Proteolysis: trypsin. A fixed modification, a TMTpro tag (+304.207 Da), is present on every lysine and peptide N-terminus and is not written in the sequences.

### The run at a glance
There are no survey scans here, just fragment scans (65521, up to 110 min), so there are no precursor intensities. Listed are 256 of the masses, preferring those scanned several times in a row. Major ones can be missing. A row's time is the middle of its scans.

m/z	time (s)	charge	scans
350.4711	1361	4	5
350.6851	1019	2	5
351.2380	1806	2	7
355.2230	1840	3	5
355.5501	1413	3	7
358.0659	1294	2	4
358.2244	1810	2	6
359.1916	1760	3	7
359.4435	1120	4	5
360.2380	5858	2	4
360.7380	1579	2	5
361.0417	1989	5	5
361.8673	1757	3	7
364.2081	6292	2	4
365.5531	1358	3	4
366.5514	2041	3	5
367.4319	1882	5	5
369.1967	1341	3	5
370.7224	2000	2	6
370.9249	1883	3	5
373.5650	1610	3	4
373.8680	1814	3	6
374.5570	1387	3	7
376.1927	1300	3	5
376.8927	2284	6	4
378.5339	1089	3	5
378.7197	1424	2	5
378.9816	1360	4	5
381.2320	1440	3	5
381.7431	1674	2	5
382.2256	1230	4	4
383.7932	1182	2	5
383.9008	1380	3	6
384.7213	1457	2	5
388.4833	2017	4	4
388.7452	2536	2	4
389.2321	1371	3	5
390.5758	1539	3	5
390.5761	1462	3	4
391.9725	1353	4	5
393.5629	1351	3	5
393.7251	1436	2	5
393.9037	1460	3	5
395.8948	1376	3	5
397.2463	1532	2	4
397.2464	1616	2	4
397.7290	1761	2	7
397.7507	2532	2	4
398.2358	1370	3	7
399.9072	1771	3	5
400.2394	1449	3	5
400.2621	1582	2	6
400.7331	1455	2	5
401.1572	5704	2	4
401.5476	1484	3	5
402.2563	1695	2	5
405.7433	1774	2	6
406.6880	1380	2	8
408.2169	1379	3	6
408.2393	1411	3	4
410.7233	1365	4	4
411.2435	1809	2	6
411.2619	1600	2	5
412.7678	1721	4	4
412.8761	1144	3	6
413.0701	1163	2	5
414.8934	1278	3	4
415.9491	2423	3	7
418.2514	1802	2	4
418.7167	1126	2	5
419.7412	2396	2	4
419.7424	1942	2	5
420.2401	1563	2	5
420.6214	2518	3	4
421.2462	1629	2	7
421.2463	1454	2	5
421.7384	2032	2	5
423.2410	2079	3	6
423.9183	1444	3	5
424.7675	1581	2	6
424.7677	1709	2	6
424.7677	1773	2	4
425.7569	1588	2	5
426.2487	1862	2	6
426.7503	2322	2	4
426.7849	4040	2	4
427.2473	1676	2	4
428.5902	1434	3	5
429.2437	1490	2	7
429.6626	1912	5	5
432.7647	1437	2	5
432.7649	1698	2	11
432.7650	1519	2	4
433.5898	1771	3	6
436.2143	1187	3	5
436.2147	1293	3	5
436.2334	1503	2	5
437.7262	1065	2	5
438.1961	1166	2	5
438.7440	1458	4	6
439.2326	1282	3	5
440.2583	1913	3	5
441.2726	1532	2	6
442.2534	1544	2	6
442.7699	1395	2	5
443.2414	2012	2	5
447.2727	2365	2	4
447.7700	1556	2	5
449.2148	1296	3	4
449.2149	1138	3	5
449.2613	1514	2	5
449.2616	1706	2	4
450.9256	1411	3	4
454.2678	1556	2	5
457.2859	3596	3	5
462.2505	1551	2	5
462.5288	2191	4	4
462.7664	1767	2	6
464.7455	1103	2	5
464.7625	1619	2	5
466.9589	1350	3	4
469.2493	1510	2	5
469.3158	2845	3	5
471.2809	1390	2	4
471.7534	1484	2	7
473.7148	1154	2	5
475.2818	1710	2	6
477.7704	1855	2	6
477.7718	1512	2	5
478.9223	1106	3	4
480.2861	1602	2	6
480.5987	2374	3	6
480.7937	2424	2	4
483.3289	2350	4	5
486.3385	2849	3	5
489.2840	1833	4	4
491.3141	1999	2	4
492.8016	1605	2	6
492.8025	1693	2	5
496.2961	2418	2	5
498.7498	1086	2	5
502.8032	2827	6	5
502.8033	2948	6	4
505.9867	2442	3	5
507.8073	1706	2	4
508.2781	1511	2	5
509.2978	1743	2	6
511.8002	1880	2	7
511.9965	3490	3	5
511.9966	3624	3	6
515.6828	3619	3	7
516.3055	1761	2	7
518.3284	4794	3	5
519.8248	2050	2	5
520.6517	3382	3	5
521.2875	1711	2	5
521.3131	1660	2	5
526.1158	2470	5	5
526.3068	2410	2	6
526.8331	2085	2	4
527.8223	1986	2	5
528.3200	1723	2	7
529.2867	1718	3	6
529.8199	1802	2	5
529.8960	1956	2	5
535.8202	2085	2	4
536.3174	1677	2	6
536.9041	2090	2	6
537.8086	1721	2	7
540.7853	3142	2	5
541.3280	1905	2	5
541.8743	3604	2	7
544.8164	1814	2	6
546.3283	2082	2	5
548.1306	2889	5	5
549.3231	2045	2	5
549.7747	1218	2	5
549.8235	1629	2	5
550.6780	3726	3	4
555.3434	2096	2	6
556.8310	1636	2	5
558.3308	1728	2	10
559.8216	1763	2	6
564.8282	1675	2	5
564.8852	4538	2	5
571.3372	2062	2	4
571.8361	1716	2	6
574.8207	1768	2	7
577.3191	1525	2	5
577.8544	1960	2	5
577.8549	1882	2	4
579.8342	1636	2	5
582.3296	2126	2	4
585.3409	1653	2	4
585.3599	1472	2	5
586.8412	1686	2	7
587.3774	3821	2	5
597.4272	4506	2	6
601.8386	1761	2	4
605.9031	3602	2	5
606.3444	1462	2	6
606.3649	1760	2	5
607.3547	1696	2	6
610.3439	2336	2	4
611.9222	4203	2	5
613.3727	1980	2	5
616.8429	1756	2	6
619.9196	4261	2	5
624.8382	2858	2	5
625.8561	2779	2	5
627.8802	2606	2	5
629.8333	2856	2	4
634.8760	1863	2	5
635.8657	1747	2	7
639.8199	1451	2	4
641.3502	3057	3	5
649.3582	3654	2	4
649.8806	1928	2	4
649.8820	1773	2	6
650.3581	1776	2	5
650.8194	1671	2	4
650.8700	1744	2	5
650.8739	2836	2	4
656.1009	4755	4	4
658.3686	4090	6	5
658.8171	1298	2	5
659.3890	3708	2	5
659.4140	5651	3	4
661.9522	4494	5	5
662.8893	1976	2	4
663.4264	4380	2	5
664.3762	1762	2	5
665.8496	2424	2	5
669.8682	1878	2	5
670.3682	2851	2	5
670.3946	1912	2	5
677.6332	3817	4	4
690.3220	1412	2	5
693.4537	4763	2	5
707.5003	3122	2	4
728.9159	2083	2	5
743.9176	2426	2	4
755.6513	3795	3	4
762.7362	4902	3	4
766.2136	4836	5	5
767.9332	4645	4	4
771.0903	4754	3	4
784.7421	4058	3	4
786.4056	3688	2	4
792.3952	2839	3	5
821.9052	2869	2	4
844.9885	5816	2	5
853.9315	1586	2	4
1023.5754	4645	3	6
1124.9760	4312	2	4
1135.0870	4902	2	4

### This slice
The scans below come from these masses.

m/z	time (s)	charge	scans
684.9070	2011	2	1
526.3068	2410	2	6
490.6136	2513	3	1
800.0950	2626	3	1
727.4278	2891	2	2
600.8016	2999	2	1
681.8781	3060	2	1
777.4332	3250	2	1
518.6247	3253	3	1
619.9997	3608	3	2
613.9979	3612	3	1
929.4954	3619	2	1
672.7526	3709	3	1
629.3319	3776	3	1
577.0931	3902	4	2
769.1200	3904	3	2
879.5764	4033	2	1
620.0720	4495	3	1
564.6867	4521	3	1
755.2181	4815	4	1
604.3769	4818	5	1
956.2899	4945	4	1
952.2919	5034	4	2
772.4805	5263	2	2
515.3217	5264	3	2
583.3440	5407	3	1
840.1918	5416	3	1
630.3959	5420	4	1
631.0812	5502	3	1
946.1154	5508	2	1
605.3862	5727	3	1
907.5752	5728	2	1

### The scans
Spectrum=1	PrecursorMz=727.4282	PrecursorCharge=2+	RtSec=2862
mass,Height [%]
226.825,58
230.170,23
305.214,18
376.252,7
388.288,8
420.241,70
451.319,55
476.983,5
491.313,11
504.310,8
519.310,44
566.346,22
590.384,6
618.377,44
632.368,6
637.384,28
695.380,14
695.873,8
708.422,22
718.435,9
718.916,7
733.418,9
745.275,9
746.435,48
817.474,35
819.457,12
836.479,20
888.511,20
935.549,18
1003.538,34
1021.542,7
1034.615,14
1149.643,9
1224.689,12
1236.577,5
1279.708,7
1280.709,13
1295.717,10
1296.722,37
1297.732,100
Proposed sequence: DVVQAADK (99%)
Identified fragments: 305.21 (whole tag), 420.24 (b1), 451.32 (y1), 491.31 (a2), 519.31 (b2), 566.35 (y2), 590.38 (a3), 618.38 (b3), 637.38 (y3), 708.42 (y4), 718.92 (precursor-NH3^2), 746.44 (b4), 817.47 (b5), 819.46 (y5-NH3), 836.48 (y5), 888.51 (b6), 935.55 (y6), 1003.54 (b7), 1034.62 (y7)

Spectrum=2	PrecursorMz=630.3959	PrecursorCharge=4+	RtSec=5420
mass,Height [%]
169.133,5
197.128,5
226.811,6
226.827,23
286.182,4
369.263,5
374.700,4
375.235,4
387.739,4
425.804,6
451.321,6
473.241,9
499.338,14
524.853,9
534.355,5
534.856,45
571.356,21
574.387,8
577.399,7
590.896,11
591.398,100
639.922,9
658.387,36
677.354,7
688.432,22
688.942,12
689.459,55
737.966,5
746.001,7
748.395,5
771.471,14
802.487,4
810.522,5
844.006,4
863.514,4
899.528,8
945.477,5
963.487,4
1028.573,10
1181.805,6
Proposed sequence: KIFALPVIEQISPVLSR (99%)
Identified fragments: 169.13 (internal-PV-CO), 197.13 (internal-PV), 286.18 (y5^2), 369.26 (b1^2), 375.24 (y3), 425.80 (b2^2), 499.34 (b3^2), 534.86 (b4^2), 571.36 (y5), 591.40 (b5^2), 639.92 (b6^2), 658.39 (y6), 689.46 (b7^2), 746.00 (b8^2), 771.47 (y7), 810.52 (b9^2), 899.53 (y8), 1028.57 (y9)

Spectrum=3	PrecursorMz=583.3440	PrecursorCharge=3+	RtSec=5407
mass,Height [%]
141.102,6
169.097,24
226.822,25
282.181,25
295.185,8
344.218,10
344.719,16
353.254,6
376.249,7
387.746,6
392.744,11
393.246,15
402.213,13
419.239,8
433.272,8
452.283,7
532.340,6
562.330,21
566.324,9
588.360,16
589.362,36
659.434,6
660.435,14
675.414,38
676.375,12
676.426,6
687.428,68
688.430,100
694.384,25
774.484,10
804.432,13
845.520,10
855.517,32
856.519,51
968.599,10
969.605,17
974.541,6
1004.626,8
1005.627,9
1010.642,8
Proposed sequence: AWLVAVQSGLPFR (98%)
Identified fragments: 376.25 (b1), 402.21 (y3-NH3), 419.24 (y3), 562.33 (b2), 675.41 (b3), 676.38 (y6), 774.48 (b4), 804.43 (y7), 845.52 (b5), 974.54 (y9)

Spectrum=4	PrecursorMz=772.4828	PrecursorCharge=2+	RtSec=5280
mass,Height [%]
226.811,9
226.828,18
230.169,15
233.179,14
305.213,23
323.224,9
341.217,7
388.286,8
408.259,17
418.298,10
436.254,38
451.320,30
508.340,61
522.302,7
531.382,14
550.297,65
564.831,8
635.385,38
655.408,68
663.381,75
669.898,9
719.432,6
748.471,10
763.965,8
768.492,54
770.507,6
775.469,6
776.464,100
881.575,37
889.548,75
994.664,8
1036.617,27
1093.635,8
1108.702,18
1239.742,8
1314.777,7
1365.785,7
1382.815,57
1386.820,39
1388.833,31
Proposed sequence: MNILLFGK (99%)
Identified fragments: 305.21 (whole tag), 341.22 (internal-NIL), 408.26 (a1), 436.25 (b1), 451.32 (y1), 508.34 (y2), 522.30 (a2), 550.30 (b2), 635.39 (a3), 655.41 (y3), 663.38 (b3), 748.47 (a4), 763.97 (precursor-NH3^2), 768.49 (y4), 776.46 (b4), 881.58 (y5), 889.55 (b5), 994.66 (y6), 1036.62 (b6), 1093.64 (b7), 1108.70 (y7)

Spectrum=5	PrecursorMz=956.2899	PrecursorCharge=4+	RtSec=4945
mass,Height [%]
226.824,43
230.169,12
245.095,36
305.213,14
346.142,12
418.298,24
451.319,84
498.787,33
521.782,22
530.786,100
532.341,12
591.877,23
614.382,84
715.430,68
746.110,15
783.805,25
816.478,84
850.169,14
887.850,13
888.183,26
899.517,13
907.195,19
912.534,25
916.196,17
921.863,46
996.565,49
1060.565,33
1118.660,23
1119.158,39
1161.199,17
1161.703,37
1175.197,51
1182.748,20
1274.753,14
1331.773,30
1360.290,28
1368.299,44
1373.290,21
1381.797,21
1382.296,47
Proposed sequence: INAFKPTADRPFVLGLPTGGTPM[Oxidation]TTYK (90%)
Identified fragments: 245.10 (internal-PM[Oxidation]), 305.21 (whole tag), 346.14 (internal-TPM[Oxidation]), 418.30 (b1), 451.32 (y1), 498.79 (y6-CH4SO^2), 521.78 (y6-H2O^2), 530.79 (y6^2), 532.34 (b2), 591.88 (b5^2), 614.38 (y2), 715.43 (y3), 746.11 (b15^3), 783.81 (b16^3), 816.48 (y4), 887.85 (b20^3), 888.18 (b20^3 isotope), 899.52 (y5-CH4SO), 996.57 (y6-CH4SO), 1060.57 (y6), 1118.66 (b15^2), 1119.16 (b15^2 isotope), 1175.20 (b16^2), 1182.75 (b5), 1373.29 (b21-NH3^2), 1381.80 (b21^2), 1382.30 (b21^2 isotope)

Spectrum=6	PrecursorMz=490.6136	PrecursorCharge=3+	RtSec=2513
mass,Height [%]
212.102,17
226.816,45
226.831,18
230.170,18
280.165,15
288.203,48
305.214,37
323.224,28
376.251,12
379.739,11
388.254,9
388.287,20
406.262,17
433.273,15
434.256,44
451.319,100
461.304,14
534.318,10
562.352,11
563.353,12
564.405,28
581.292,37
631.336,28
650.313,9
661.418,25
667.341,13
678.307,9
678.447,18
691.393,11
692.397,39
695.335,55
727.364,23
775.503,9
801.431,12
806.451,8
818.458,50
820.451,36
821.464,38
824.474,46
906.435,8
Proposed sequence: EM[Oxidation]NPNIK (99%)
Identified fragments: 305.21 (whole tag), 379.74 (y4-NH3^2), 388.25 (y4^2), 406.26 (a1), 434.26 (b1), 451.32 (y1), 564.41 (y2), 581.29 (b2), 631.34 (b3-CH4SO), 661.42 (y3-NH3), 667.34 (a3), 678.31 (b3-NH3), 678.45 (y3), 695.34 (b3), 775.50 (y4), 906.44 (b5)

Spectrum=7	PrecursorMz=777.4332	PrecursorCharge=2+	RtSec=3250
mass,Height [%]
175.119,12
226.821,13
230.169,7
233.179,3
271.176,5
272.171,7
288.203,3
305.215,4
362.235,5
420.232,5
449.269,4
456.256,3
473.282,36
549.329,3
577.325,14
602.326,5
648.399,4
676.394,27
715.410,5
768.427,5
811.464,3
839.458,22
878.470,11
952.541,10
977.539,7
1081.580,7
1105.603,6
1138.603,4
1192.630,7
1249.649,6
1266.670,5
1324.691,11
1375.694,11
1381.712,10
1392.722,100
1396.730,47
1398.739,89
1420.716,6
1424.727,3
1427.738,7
Proposed sequence: GSQVYIEGQLR (99%)
Identified fragments: 175.12 (y1), 271.18 (y2-NH3), 288.20 (y2), 305.22 (whole tag), 362.24 (b1), 449.27 (b2), 456.26 (y4-NH3), 473.28 (y4), 549.33 (a3), 577.33 (b3), 602.33 (y5), 648.40 (a4), 676.39 (b4), 715.41 (y6), 768.43 (precursor-H2O^2), 811.46 (a5), 839.46 (b5), 878.47 (y7), 952.54 (b6), 977.54 (y8), 1081.58 (b7), 1105.60 (y9), 1138.60 (b8), 1192.63 (y10), 1266.67 (b9)

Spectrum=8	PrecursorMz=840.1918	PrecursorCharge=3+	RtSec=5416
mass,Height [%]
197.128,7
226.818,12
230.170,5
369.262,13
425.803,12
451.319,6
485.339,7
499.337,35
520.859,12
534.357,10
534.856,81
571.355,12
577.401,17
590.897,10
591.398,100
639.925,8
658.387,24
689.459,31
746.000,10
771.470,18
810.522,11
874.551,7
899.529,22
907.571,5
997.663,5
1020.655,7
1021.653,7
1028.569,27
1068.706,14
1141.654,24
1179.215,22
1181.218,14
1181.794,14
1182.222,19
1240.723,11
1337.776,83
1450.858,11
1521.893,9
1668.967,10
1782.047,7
The same neutral mass as scan 2, at another charge and at about the same time. The peaks in common include that scan's b7^2, b8^2, b9^2, y5, y6, y7, y8 and y9.
Proposed sequence: KIFALPVIEQISPVLSR (99%)
Identified fragments: 197.13 (internal-PV), 369.26 (b1^2), 425.80 (b2^2), 499.34 (b3^2), 534.86 (b4^2), 571.36 (y5), 591.40 (b5^2), 639.93 (b6^2), 658.39 (y6), 689.46 (b7^2), 746.00 (b8^2), 771.47 (y7), 810.52 (b9^2), 874.55 (b10^2), 899.53 (y8), 997.66 (b3), 1028.57 (y9), 1068.71 (b4), 1141.65 (y10), 1181.79 (b5), 1240.72 (y11), 1337.78 (y12), 1450.86 (y13), 1521.89 (y14), 1668.97 (y15), 1782.05 (y16)

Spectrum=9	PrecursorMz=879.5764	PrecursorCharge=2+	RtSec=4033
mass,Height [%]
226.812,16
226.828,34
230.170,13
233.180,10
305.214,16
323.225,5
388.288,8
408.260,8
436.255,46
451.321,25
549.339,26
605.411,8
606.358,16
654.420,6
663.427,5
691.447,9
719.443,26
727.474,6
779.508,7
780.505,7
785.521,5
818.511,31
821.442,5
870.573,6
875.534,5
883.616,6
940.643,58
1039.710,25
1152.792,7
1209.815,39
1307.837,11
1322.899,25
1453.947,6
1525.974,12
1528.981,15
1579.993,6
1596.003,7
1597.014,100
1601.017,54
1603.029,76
Proposed sequence: MIGLVGKK (99%)
Identified fragments: 305.21 (whole tag), 408.26 (a1), 436.26 (b1), 451.32 (y1), 549.34 (b2), 605.41 (y6^2), 606.36 (b3), 654.42 (b7^2), 691.45 (a4), 719.44 (b4), 818.51 (b5), 870.57 (precursor-H2O^2), 875.53 (b6), 883.62 (y2), 940.64 (y3), 1039.71 (y4), 1152.79 (y5), 1209.82 (y6), 1307.84 (b7), 1322.90 (y7)

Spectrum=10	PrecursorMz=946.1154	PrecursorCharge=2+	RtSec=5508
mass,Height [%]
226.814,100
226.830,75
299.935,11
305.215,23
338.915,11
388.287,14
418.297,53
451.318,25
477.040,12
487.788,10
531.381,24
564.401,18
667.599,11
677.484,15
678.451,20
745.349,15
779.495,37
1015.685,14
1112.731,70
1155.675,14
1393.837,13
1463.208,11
Proposed sequence: IIFTPPQILLK (99%)
Identified fragments: 305.22 (whole tag), 418.30 (b1), 451.32 (y1), 531.38 (b2), 564.40 (y2), 677.48 (y3), 678.45 (b3), 779.50 (b4), 1015.69 (y6), 1112.73 (y7)

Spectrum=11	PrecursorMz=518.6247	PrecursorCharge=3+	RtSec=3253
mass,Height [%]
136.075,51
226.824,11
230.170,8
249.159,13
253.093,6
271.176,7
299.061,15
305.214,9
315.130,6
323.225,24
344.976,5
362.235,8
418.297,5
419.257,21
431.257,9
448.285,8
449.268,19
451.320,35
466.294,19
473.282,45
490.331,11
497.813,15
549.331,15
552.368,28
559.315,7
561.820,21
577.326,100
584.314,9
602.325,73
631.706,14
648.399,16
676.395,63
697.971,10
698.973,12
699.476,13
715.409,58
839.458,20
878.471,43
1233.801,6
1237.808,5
The same neutral mass as scan 7, in a different charge state and at about the same time. Shared peaks include that scan's b2, b3, b4, b5, y4, y5, y6 and y7.
Proposed sequence: GSQVYIEGQLR (99%)
Identified fragments: 136.08 (imm(Y)), 271.18 (y2-NH3), 305.21 (whole tag), 315.13 (internal-EGQ), 362.24 (b1), 431.26 (b2-H2O), 449.27 (b2), 473.28 (y4), 549.33 (a3), 559.32 (b3-H2O), 577.33 (b3), 584.31 (y5-H2O), 602.33 (y5), 648.40 (a4), 676.40 (b4), 715.41 (y6), 839.46 (b5), 878.47 (y7)

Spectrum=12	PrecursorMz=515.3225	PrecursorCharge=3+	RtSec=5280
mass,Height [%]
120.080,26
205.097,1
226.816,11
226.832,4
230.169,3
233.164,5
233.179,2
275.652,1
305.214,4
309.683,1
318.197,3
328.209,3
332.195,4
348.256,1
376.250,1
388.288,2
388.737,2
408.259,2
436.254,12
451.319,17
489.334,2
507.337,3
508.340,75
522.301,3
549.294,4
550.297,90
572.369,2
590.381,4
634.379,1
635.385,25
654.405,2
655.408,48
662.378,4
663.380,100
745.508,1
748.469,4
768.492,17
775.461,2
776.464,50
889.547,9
Same neutral mass as scan 4, at another charge and at about the same time. The peaks in common include that scan's b2, b3, b4, b5, y1, y2, y3 and y4.
Proposed sequence: MNILLFGK (99%)
Identified fragments: 120.08 (imm(F)), 205.10 (internal-FG), 305.21 (whole tag), 328.21 (y3^2), 408.26 (a1), 436.25 (b1), 451.32 (y1), 508.34 (y2), 522.30 (a2), 550.30 (b2), 635.39 (a3), 655.41 (y3), 663.38 (b3), 748.47 (a4), 768.49 (y4), 776.46 (b4), 889.55 (b5)

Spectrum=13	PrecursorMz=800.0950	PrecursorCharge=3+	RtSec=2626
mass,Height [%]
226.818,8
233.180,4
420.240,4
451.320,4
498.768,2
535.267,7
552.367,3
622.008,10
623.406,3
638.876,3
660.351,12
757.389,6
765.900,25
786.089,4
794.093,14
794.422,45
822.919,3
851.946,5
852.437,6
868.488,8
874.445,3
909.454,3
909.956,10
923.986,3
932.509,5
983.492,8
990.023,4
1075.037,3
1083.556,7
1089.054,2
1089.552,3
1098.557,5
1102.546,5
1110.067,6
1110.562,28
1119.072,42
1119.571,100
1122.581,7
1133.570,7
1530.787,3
Proposed sequence: DDAARANQRLDNMATK (90%)
Identified fragments: 420.24 (b1), 451.32 (y1), 535.27 (b2), 552.37 (y2), 622.01 (y14^3), 623.41 (y3), 660.35 (y15^3), 757.39 (b11-NH3^2), 765.90 (b11^2), 794.09 (precursor-H2O^3), 794.42 (precursor-NH3^3), 822.92 (b12^2), 868.49 (y5), 932.51 (y14^2), 990.02 (y15^2), 1530.79 (b11)

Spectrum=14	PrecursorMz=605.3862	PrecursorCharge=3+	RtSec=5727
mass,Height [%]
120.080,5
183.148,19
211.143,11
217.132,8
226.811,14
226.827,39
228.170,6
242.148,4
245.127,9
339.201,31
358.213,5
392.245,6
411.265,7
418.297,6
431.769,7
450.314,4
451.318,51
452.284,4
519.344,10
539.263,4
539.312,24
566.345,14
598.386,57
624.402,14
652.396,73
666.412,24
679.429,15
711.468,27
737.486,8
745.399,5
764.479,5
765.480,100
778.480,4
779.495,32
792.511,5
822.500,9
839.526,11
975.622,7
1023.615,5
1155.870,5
Proposed sequence: SFLLPIQLFK (99%)
Identified fragments: 120.08 (imm(F)), 183.15 (internal-LP-CO), 211.14 (internal-LP), 242.15 (internal-IQ), 339.20 (internal-PIQ), 392.25 (b1), 451.32 (y1), 452.28 (internal-LPIQ), 539.31 (b2), 598.39 (y2), 624.40 (a3), 652.40 (b3), 711.47 (y3), 737.49 (a4), 765.48 (b4), 822.50 (y4-NH3), 839.53 (y4), 975.62 (b6)

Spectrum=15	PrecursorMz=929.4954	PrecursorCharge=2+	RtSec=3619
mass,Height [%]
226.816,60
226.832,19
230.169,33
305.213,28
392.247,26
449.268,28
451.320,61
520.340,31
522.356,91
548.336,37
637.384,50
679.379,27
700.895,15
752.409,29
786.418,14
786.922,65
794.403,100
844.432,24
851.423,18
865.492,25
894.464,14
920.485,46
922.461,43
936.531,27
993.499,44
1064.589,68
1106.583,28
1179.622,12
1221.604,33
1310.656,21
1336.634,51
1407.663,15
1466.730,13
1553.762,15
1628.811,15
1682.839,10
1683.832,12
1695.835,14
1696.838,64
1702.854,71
Proposed sequence: SGVMDGAALDDAK (99%)
Identified fragments: 305.21 (whole tag), 392.25 (b1), 449.27 (b2), 451.32 (y1), 520.34 (a3), 522.36 (y2), 548.34 (b3), 637.38 (y3), 679.38 (b4), 752.41 (y4), 794.40 (b5), 851.42 (b6), 865.49 (y5), 894.46 (a7), 920.49 (precursor-H2O^2), 922.46 (b7), 936.53 (y6), 993.50 (b8), 1064.59 (y8), 1106.58 (b9), 1179.62 (y9), 1221.60 (b10), 1310.66 (y10), 1336.63 (b11), 1407.66 (b12)

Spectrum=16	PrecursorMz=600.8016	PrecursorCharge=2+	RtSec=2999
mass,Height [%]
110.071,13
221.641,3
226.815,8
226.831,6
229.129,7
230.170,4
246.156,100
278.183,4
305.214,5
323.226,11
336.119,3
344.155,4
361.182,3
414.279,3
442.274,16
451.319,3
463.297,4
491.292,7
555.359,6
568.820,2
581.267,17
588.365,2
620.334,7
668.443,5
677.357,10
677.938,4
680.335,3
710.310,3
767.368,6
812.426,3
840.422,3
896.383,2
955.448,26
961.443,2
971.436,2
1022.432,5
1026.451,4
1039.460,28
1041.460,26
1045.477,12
Proposed sequence: WEGYDAR (98%)
Identified fragments: 229.13 (y2-NH3), 246.16 (y2), 305.21 (whole tag), 336.12 (internal-GYD), 344.16 (y3-NH3), 361.18 (y3), 463.30 (a1), 491.29 (b1), 581.27 (y5), 620.33 (b2), 677.36 (b3), 710.31 (y6), 812.43 (a4), 840.42 (b4), 955.45 (b5)

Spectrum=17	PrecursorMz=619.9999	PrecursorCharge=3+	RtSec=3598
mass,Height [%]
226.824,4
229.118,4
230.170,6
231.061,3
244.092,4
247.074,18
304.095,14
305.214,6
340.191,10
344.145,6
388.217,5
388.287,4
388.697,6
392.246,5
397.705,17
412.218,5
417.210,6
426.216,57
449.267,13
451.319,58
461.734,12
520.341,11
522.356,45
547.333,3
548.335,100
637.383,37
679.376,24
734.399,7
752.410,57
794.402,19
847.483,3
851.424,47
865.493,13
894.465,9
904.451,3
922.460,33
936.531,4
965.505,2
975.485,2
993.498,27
Same neutral mass as scan 15, in a different charge state and at about the same time. Recurring here: that scan's b7, b8, y1, y2, y3, y4, y5 and y6.
Proposed sequence: SGVMDGAALDDAK (99%)
Identified fragments: 229.12 (internal-LD), 231.06 (internal-DD), 244.09 (internal-DGA), 247.07 (internal-MD), 304.10 (internal-MDG), 305.21 (whole tag), 344.15 (internal-LDD), 392.25 (b1), 449.27 (b2), 451.32 (y1), 520.34 (a3), 522.36 (y2), 548.34 (b3), 637.38 (y3), 679.38 (b4), 734.40 (y4-H2O), 752.41 (y4), 794.40 (b5), 847.48 (y5-H2O), 851.42 (b6), 865.49 (y5), 894.47 (a7), 904.45 (b7-H2O), 922.46 (b7), 936.53 (y6), 965.51 (a8), 975.49 (b8-H2O), 993.50 (b8)

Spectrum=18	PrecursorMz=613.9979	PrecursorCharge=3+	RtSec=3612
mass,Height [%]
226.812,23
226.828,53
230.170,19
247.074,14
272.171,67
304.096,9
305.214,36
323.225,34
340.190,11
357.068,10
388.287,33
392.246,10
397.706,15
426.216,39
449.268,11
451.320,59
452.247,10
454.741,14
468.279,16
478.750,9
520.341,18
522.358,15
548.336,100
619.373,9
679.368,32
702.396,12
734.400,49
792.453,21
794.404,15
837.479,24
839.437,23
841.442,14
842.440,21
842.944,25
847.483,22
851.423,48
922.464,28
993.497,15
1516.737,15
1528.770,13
Compared with scan 15, the neutral mass is about 18.00 Da lighter. Shared peaks include scan 15's b2, b3, b5, b6, b7, b8, y1 and y2. Shifted by that mass: scan 15's y3 to 619.37, y4 to 734.40, y5 to 847.48.
Proposed sequence: SGVMDGAALDD[Dehydrated]AK (75%); alternatively SGVMDGAALD[Dehydrated]DAK (15%)
Identified fragments for the leading candidate: 247.07 (internal-MD), 304.10 (internal-MDG), 305.21 (whole tag), 392.25 (b1), 449.27 (b2), 451.32 (y1), 520.34 (a3), 522.36 (y2), 548.34 (b3), 619.37 (y3), 734.40 (y4), 794.40 (b5), 847.48 (y5), 851.42 (b6), 922.46 (b7), 993.50 (b8)

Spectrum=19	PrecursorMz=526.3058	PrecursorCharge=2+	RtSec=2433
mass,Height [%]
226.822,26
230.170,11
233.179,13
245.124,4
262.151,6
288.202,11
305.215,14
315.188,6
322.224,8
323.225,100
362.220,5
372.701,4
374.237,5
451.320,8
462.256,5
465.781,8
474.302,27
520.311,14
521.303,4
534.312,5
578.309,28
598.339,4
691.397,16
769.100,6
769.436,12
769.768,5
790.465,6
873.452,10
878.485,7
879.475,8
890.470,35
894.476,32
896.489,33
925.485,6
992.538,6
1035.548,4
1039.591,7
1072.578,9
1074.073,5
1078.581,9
Proposed sequence: ASDLVSR (85%)
Identified fragments: 245.12 (y2-NH3), 262.15 (y2), 305.22 (whole tag), 474.30 (y4), 578.31 (b3), 691.40 (b4), 790.47 (b5)

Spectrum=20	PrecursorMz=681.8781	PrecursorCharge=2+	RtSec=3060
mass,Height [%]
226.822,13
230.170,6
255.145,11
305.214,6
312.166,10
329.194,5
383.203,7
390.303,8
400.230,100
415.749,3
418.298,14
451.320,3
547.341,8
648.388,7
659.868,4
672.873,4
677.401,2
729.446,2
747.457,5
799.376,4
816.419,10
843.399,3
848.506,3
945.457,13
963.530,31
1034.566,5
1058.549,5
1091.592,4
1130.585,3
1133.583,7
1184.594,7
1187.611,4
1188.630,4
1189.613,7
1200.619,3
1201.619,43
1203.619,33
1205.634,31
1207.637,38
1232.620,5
Proposed sequence: IETVTDAGPR (99%)
Identified fragments: 255.15 (y2-NH3), 305.21 (whole tag), 312.17 (y3-NH3), 329.19 (y3), 383.20 (y4-NH3), 390.30 (a1), 400.23 (y4), 418.30 (b1), 547.34 (b2), 648.39 (b3), 672.87 (precursor-H2O^2), 729.45 (b4-H2O), 747.46 (b4), 816.42 (y8), 848.51 (b5), 945.46 (y9), 963.53 (b6), 1034.57 (b7), 1091.59 (b8), 1188.63 (b9)

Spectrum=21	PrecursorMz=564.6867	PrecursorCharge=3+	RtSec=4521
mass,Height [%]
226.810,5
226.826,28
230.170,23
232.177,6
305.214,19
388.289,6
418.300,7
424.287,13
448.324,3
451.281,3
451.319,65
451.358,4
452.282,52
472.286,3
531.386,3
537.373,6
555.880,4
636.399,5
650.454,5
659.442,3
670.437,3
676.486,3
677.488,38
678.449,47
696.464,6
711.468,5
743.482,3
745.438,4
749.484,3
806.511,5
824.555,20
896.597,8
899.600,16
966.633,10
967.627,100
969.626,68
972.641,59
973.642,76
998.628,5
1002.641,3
Proposed sequence: LLQFHLGQK (80%)
Identified fragments: 305.21 (whole tag), 418.30 (b1), 451.32 (y1), 472.29 (b5^2), 531.39 (b2), 636.40 (y3), 659.44 (b3), 749.48 (y4), 806.51 (b4)

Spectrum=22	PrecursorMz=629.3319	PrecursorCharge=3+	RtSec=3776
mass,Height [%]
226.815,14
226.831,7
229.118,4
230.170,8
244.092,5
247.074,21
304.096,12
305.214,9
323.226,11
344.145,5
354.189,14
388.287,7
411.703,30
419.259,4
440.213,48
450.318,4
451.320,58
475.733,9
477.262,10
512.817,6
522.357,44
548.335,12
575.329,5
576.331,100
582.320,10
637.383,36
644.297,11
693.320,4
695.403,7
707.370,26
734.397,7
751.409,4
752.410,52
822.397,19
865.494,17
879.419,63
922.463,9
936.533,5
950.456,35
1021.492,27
Against scan 17, the neutral mass is about 28.00 Da heavier. Shared peaks include that scan's y1, y2, y3, y4, y5 and y6. Shifted by that mass: scan 17's b2 to 477.26, b3 to 576.33, b4 to 707.37, b5 to 822.40, b6 to 879.42.
Proposed sequence: S[Formyl]GVMDGAALDDAK (85%)
Identified fragments: 229.12 (internal-LD), 244.09 (internal-DGA), 247.07 (internal-MD), 304.10 (internal-MDG), 305.21 (whole tag), 344.15 (internal-LDD), 451.32 (y1), 477.26 (b2), 522.36 (y2), 548.34 (a3), 576.33 (b3), 637.38 (y3), 707.37 (b4), 734.40 (y4-H2O), 752.41 (y4), 822.40 (b5), 865.49 (y5), 879.42 (b6), 922.46 (a7), 936.53 (y6), 950.46 (b7), 1021.49 (b8)

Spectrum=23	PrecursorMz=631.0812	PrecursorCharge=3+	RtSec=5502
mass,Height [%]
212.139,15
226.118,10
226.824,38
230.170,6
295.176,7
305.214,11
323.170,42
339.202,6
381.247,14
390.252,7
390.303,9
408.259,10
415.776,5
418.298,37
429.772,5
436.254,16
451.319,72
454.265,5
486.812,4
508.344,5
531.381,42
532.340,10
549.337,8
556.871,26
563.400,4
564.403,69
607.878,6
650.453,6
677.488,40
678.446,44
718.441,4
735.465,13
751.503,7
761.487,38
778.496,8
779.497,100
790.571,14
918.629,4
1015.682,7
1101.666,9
Same neutral mass as scan 10, in a different charge state and at about the same time. Recurring here: scan 10's b1, b2, b3, b4, y1, y2, y3 and y6.
Proposed sequence: IIFTPPQILLK (99%)
Identified fragments: 226.12 (internal-PQ), 305.21 (whole tag), 323.17 (internal-PPQ), 339.20 (internal-PQI), 390.30 (a1), 418.30 (b1), 436.25 (internal-PPQI), 451.32 (y1), 508.34 (y6^2), 531.38 (b2), 549.34 (internal-PPQIL), 556.87 (y7^2), 564.40 (y2), 650.45 (a3), 677.49 (y3), 678.45 (b3), 751.50 (a4), 761.49 (b4-H2O), 779.50 (b4), 790.57 (y4), 918.63 (y5), 1015.68 (y6), 1101.67 (b7)

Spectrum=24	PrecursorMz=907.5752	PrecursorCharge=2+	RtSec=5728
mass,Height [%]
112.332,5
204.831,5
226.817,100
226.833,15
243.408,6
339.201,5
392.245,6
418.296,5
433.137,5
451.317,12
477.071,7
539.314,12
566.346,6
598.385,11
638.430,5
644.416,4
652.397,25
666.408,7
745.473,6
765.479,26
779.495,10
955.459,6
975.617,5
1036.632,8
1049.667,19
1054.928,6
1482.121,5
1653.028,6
Same neutral mass as scan 14, at another charge and at about the same time. Recurring here: scan 14's b1, b2, b3, b4, b6, y1 and y2.
Proposed sequence: SFLLPIQLFK (99%)
Identified fragments: 339.20 (internal-PIQ), 392.25 (b1), 451.32 (y1), 539.31 (b2), 598.39 (y2), 638.43 (y8^2), 652.40 (b3), 765.48 (b4), 975.62 (b6), 1049.67 (y6)

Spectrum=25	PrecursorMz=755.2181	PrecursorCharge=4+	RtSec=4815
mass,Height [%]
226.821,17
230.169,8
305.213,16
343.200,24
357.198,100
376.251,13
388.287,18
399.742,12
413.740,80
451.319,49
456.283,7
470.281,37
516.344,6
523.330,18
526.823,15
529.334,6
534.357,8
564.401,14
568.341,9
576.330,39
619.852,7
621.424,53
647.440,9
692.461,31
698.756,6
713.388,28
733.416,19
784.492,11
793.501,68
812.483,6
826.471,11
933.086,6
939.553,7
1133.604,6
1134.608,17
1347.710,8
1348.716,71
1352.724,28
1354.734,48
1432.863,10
Proposed sequence: VGDHLILTKPLGTGTLTAGLK (99%)
Identified fragments: 305.21 (whole tag), 357.20 (b4^2), 413.74 (b5^2), 451.32 (y1), 470.28 (b6^2), 516.34 (internal-TK-H2O), 526.82 (b7^2), 529.33 (b9^3), 534.36 (internal-TK), 564.40 (y2), 568.34 (b8-H2O^2), 576.33 (b3), 621.42 (y3), 647.44 (internal-LTK), 692.46 (y4), 713.39 (b4), 784.49 (b9-H2O^2), 793.50 (y5), 826.47 (b5), 933.09 (y13^2), 939.55 (b6), 1432.86 (y12)

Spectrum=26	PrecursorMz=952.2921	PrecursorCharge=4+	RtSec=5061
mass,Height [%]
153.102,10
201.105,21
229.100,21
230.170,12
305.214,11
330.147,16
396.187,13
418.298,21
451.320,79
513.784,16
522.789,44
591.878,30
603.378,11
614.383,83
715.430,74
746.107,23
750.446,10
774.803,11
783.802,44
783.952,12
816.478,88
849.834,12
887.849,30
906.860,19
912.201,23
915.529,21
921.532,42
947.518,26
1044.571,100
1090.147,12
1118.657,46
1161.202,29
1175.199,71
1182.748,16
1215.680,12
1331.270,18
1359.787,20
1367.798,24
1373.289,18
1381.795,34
Relative to scan 5, this peptide measures about 15.99 Da lighter. Recurring here: that scan's b16^2, b16^3, b20^3, b21^2, y1, y2, y3 and y4. Shifted by that mass, divided by the ion's charge: that scan's y6 to 1044.57, y6^2 to 522.79.
Proposed sequence: INAFKPTADRPFVLGLPTGGTPMTTYK (99%)
Identified fragments: 201.11 (internal-PM-CO), 229.10 (internal-PM), 305.21 (whole tag), 330.15 (internal-TPM), 418.30 (b1), 451.32 (y1), 513.78 (y6-H2O^2), 522.79 (y6^2), 591.88 (b5^2), 603.38 (b3), 614.38 (y2), 715.43 (y3), 746.11 (b15^3), 750.45 (b4), 783.80 (b16^3), 783.95 (b9^2), 816.48 (y4), 849.83 (b18^3), 887.85 (b20^3), 921.53 (b21^3), 947.52 (y5), 1044.57 (y6), 1090.15 (b14^2), 1118.66 (b15^2), 1175.20 (b16^2), 1182.75 (b5), 1331.27 (b20^2), 1373.29 (b21-NH3^2), 1381.80 (b21^2)

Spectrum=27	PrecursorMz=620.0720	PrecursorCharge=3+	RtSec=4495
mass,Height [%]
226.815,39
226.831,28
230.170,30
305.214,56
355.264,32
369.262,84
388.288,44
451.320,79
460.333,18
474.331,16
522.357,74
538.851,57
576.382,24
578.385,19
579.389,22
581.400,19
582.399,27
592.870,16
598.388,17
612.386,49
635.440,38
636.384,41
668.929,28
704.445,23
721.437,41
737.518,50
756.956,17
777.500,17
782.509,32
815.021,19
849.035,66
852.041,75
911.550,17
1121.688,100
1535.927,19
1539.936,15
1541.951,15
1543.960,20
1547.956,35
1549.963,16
Proposed sequence: KPLEFLAK (99%)
Identified fragments: 305.21 (whole tag), 369.26 (b1^2), 451.32 (y1), 474.33 (b3^2), 522.36 (y2), 538.85 (b4^2), 612.39 (b5^2), 635.44 (y3), 668.93 (b6^2), 704.45 (b7^2), 737.52 (b1), 782.51 (y4), 911.55 (y5), 1121.69 (y7)

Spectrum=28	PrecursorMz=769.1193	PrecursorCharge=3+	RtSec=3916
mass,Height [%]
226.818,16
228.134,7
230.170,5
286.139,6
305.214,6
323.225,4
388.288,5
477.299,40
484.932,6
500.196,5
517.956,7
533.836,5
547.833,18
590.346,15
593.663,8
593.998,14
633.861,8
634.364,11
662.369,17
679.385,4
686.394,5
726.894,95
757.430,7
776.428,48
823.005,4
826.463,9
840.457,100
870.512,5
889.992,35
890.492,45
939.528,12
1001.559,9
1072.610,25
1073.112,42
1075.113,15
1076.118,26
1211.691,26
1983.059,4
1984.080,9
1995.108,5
Proposed sequence: GYHKPIMLAGGIGNIR (90%)
Identified fragments: 305.21 (whole tag), 547.83 (b4^2), 634.36 (a3), 686.39 (y7), 757.43 (y8), 870.51 (y9), 1001.56 (y10), 1211.69 (y12)

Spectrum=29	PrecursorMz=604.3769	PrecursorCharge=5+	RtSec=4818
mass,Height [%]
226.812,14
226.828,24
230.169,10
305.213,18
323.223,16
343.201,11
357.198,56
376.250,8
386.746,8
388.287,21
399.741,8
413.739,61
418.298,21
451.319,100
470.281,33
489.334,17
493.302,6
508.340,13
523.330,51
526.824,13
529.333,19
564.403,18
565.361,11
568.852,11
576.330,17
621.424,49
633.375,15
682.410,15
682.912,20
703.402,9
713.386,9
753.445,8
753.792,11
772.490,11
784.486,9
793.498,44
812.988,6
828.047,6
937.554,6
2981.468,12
Same neutral mass as scan 25, in a different charge state and at about the same time. Recurring here: that scan's b4^2, b5^2, b6^2, b7^2, b9^3, y1, y2 and y3.
Proposed sequence: VGDHLILTKPLGTGTLTAGLK (99%)
Identified fragments: 305.21 (whole tag), 357.20 (b4^2), 413.74 (b5^2), 451.32 (y1), 470.28 (b6^2), 526.82 (b7^2), 529.33 (b9^3), 564.40 (y2), 576.33 (b3), 621.42 (y3), 713.39 (b4), 784.49 (b9-H2O^2)

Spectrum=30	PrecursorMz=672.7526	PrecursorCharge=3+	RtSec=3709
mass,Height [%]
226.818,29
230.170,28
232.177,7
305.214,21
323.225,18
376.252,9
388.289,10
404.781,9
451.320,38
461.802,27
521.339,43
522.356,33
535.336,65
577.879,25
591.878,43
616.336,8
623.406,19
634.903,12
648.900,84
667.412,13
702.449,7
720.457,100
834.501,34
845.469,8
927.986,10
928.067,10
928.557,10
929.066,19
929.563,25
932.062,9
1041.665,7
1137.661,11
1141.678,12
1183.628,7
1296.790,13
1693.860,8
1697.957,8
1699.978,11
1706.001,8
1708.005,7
Proposed sequence: AKNFLNPTAK (99%)
Identified fragments: 305.21 (whole tag), 376.25 (b1), 404.78 (b2^2), 451.32 (y1), 461.80 (b3^2), 522.36 (y2), 535.34 (b4^2), 591.88 (b5^2), 623.41 (y3), 648.90 (b6^2), 702.45 (y4-H2O), 720.46 (y4), 834.50 (y5), 1296.79 (b6)

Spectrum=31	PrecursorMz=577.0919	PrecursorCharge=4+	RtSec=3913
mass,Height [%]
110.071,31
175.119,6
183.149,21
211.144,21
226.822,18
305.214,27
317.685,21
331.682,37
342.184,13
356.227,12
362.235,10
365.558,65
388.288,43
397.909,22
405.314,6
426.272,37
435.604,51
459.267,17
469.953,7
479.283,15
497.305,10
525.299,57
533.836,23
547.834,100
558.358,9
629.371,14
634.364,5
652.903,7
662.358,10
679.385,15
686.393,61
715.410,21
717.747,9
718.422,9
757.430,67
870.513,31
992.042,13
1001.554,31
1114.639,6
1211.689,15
The same neutral mass as scan 28, in a different charge state and at about the same time. Recurring here: that scan's b4^2, y7, y8, y9, y10 and y12.
Proposed sequence: GYHKPIMLAGGIGNIR (99%)
Identified fragments: 110.07 (imm(H)), 175.12 (y1), 183.15 (internal-PI-CO), 211.14 (internal-PI), 305.21 (whole tag), 331.68 (b3^2), 342.18 (internal-PIM), 362.24 (b1), 365.56 (b4^3), 397.91 (b5^3), 435.60 (b6^3), 459.27 (y4), 479.28 (b7^3), 497.31 (a2), 525.30 (b2), 547.83 (b4^2), 629.37 (y6), 634.36 (a3), 652.90 (b6^2), 662.36 (b3), 686.39 (y7), 718.42 (b7^2), 757.43 (y8), 870.51 (y9), 1001.55 (y10), 1114.64 (y11), 1211.69 (y12)

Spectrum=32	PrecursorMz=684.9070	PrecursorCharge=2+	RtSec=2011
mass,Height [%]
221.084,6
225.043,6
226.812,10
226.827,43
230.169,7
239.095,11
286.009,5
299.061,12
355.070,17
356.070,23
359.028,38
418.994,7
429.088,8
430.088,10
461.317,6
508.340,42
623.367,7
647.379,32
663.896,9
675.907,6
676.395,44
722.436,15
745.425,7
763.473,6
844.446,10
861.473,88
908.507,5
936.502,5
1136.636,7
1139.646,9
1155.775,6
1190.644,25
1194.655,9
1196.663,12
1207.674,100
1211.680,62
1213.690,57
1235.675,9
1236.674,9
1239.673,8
Proposed sequence: RADVDGK (55%)
Identified fragments: 461.32 (b1), 508.34 (y2), 623.37 (y3), 647.38 (b3), 675.91 (precursor-H2O^2), 676.40 (precursor-NH3^2), 722.44 (y4), 844.45 (b5-NH3), 861.47 (b5), 908.51 (y6)

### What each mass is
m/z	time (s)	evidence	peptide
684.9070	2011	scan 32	RADVDGK (uncertain)
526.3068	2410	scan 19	ASDLVSR
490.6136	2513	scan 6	EM[Oxidation]NPNIK
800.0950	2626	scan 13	DDAARANQRLDNMATK
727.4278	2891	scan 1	DVVQAADK
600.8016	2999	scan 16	WEGYDAR
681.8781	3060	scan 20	IETVTDAGPR
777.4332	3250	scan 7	GSQVYIEGQLR
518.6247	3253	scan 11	GSQVYIEGQLR
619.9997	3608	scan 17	SGVMDGAALDDAK
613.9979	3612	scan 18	SGVMDGAALDD[Dehydrated]AK (site uncertain)
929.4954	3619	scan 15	SGVMDGAALDDAK
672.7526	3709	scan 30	AKNFLNPTAK
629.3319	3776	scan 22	S[Formyl]GVMDGAALDDAK
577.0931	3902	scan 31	GYHKPIMLAGGIGNIR
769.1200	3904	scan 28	GYHKPIMLAGGIGNIR
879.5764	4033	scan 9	MIGLVGKK
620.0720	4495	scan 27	KPLEFLAK
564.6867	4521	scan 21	LLQFHLGQK (uncertain)
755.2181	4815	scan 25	VGDHLILTKPLGTGTLTAGLK
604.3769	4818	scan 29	VGDHLILTKPLGTGTLTAGLK
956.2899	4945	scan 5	INAFKPTADRPFVLGLPTGGTPM[Oxidation]TTYK
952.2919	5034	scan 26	INAFKPTADRPFVLGLPTGGTPMTTYK
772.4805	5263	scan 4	MNILLFGK
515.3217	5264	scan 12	MNILLFGK
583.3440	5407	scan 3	AWLVAVQSGLPFR
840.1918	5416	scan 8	KIFALPVIEQISPVLSR
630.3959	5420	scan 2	KIFALPVIEQISPVLSR
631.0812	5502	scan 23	IIFTPPQILLK
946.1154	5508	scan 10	IIFTPPQILLK
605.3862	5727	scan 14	SFLLPIQLFK
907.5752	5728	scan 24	SFLLPIQLFK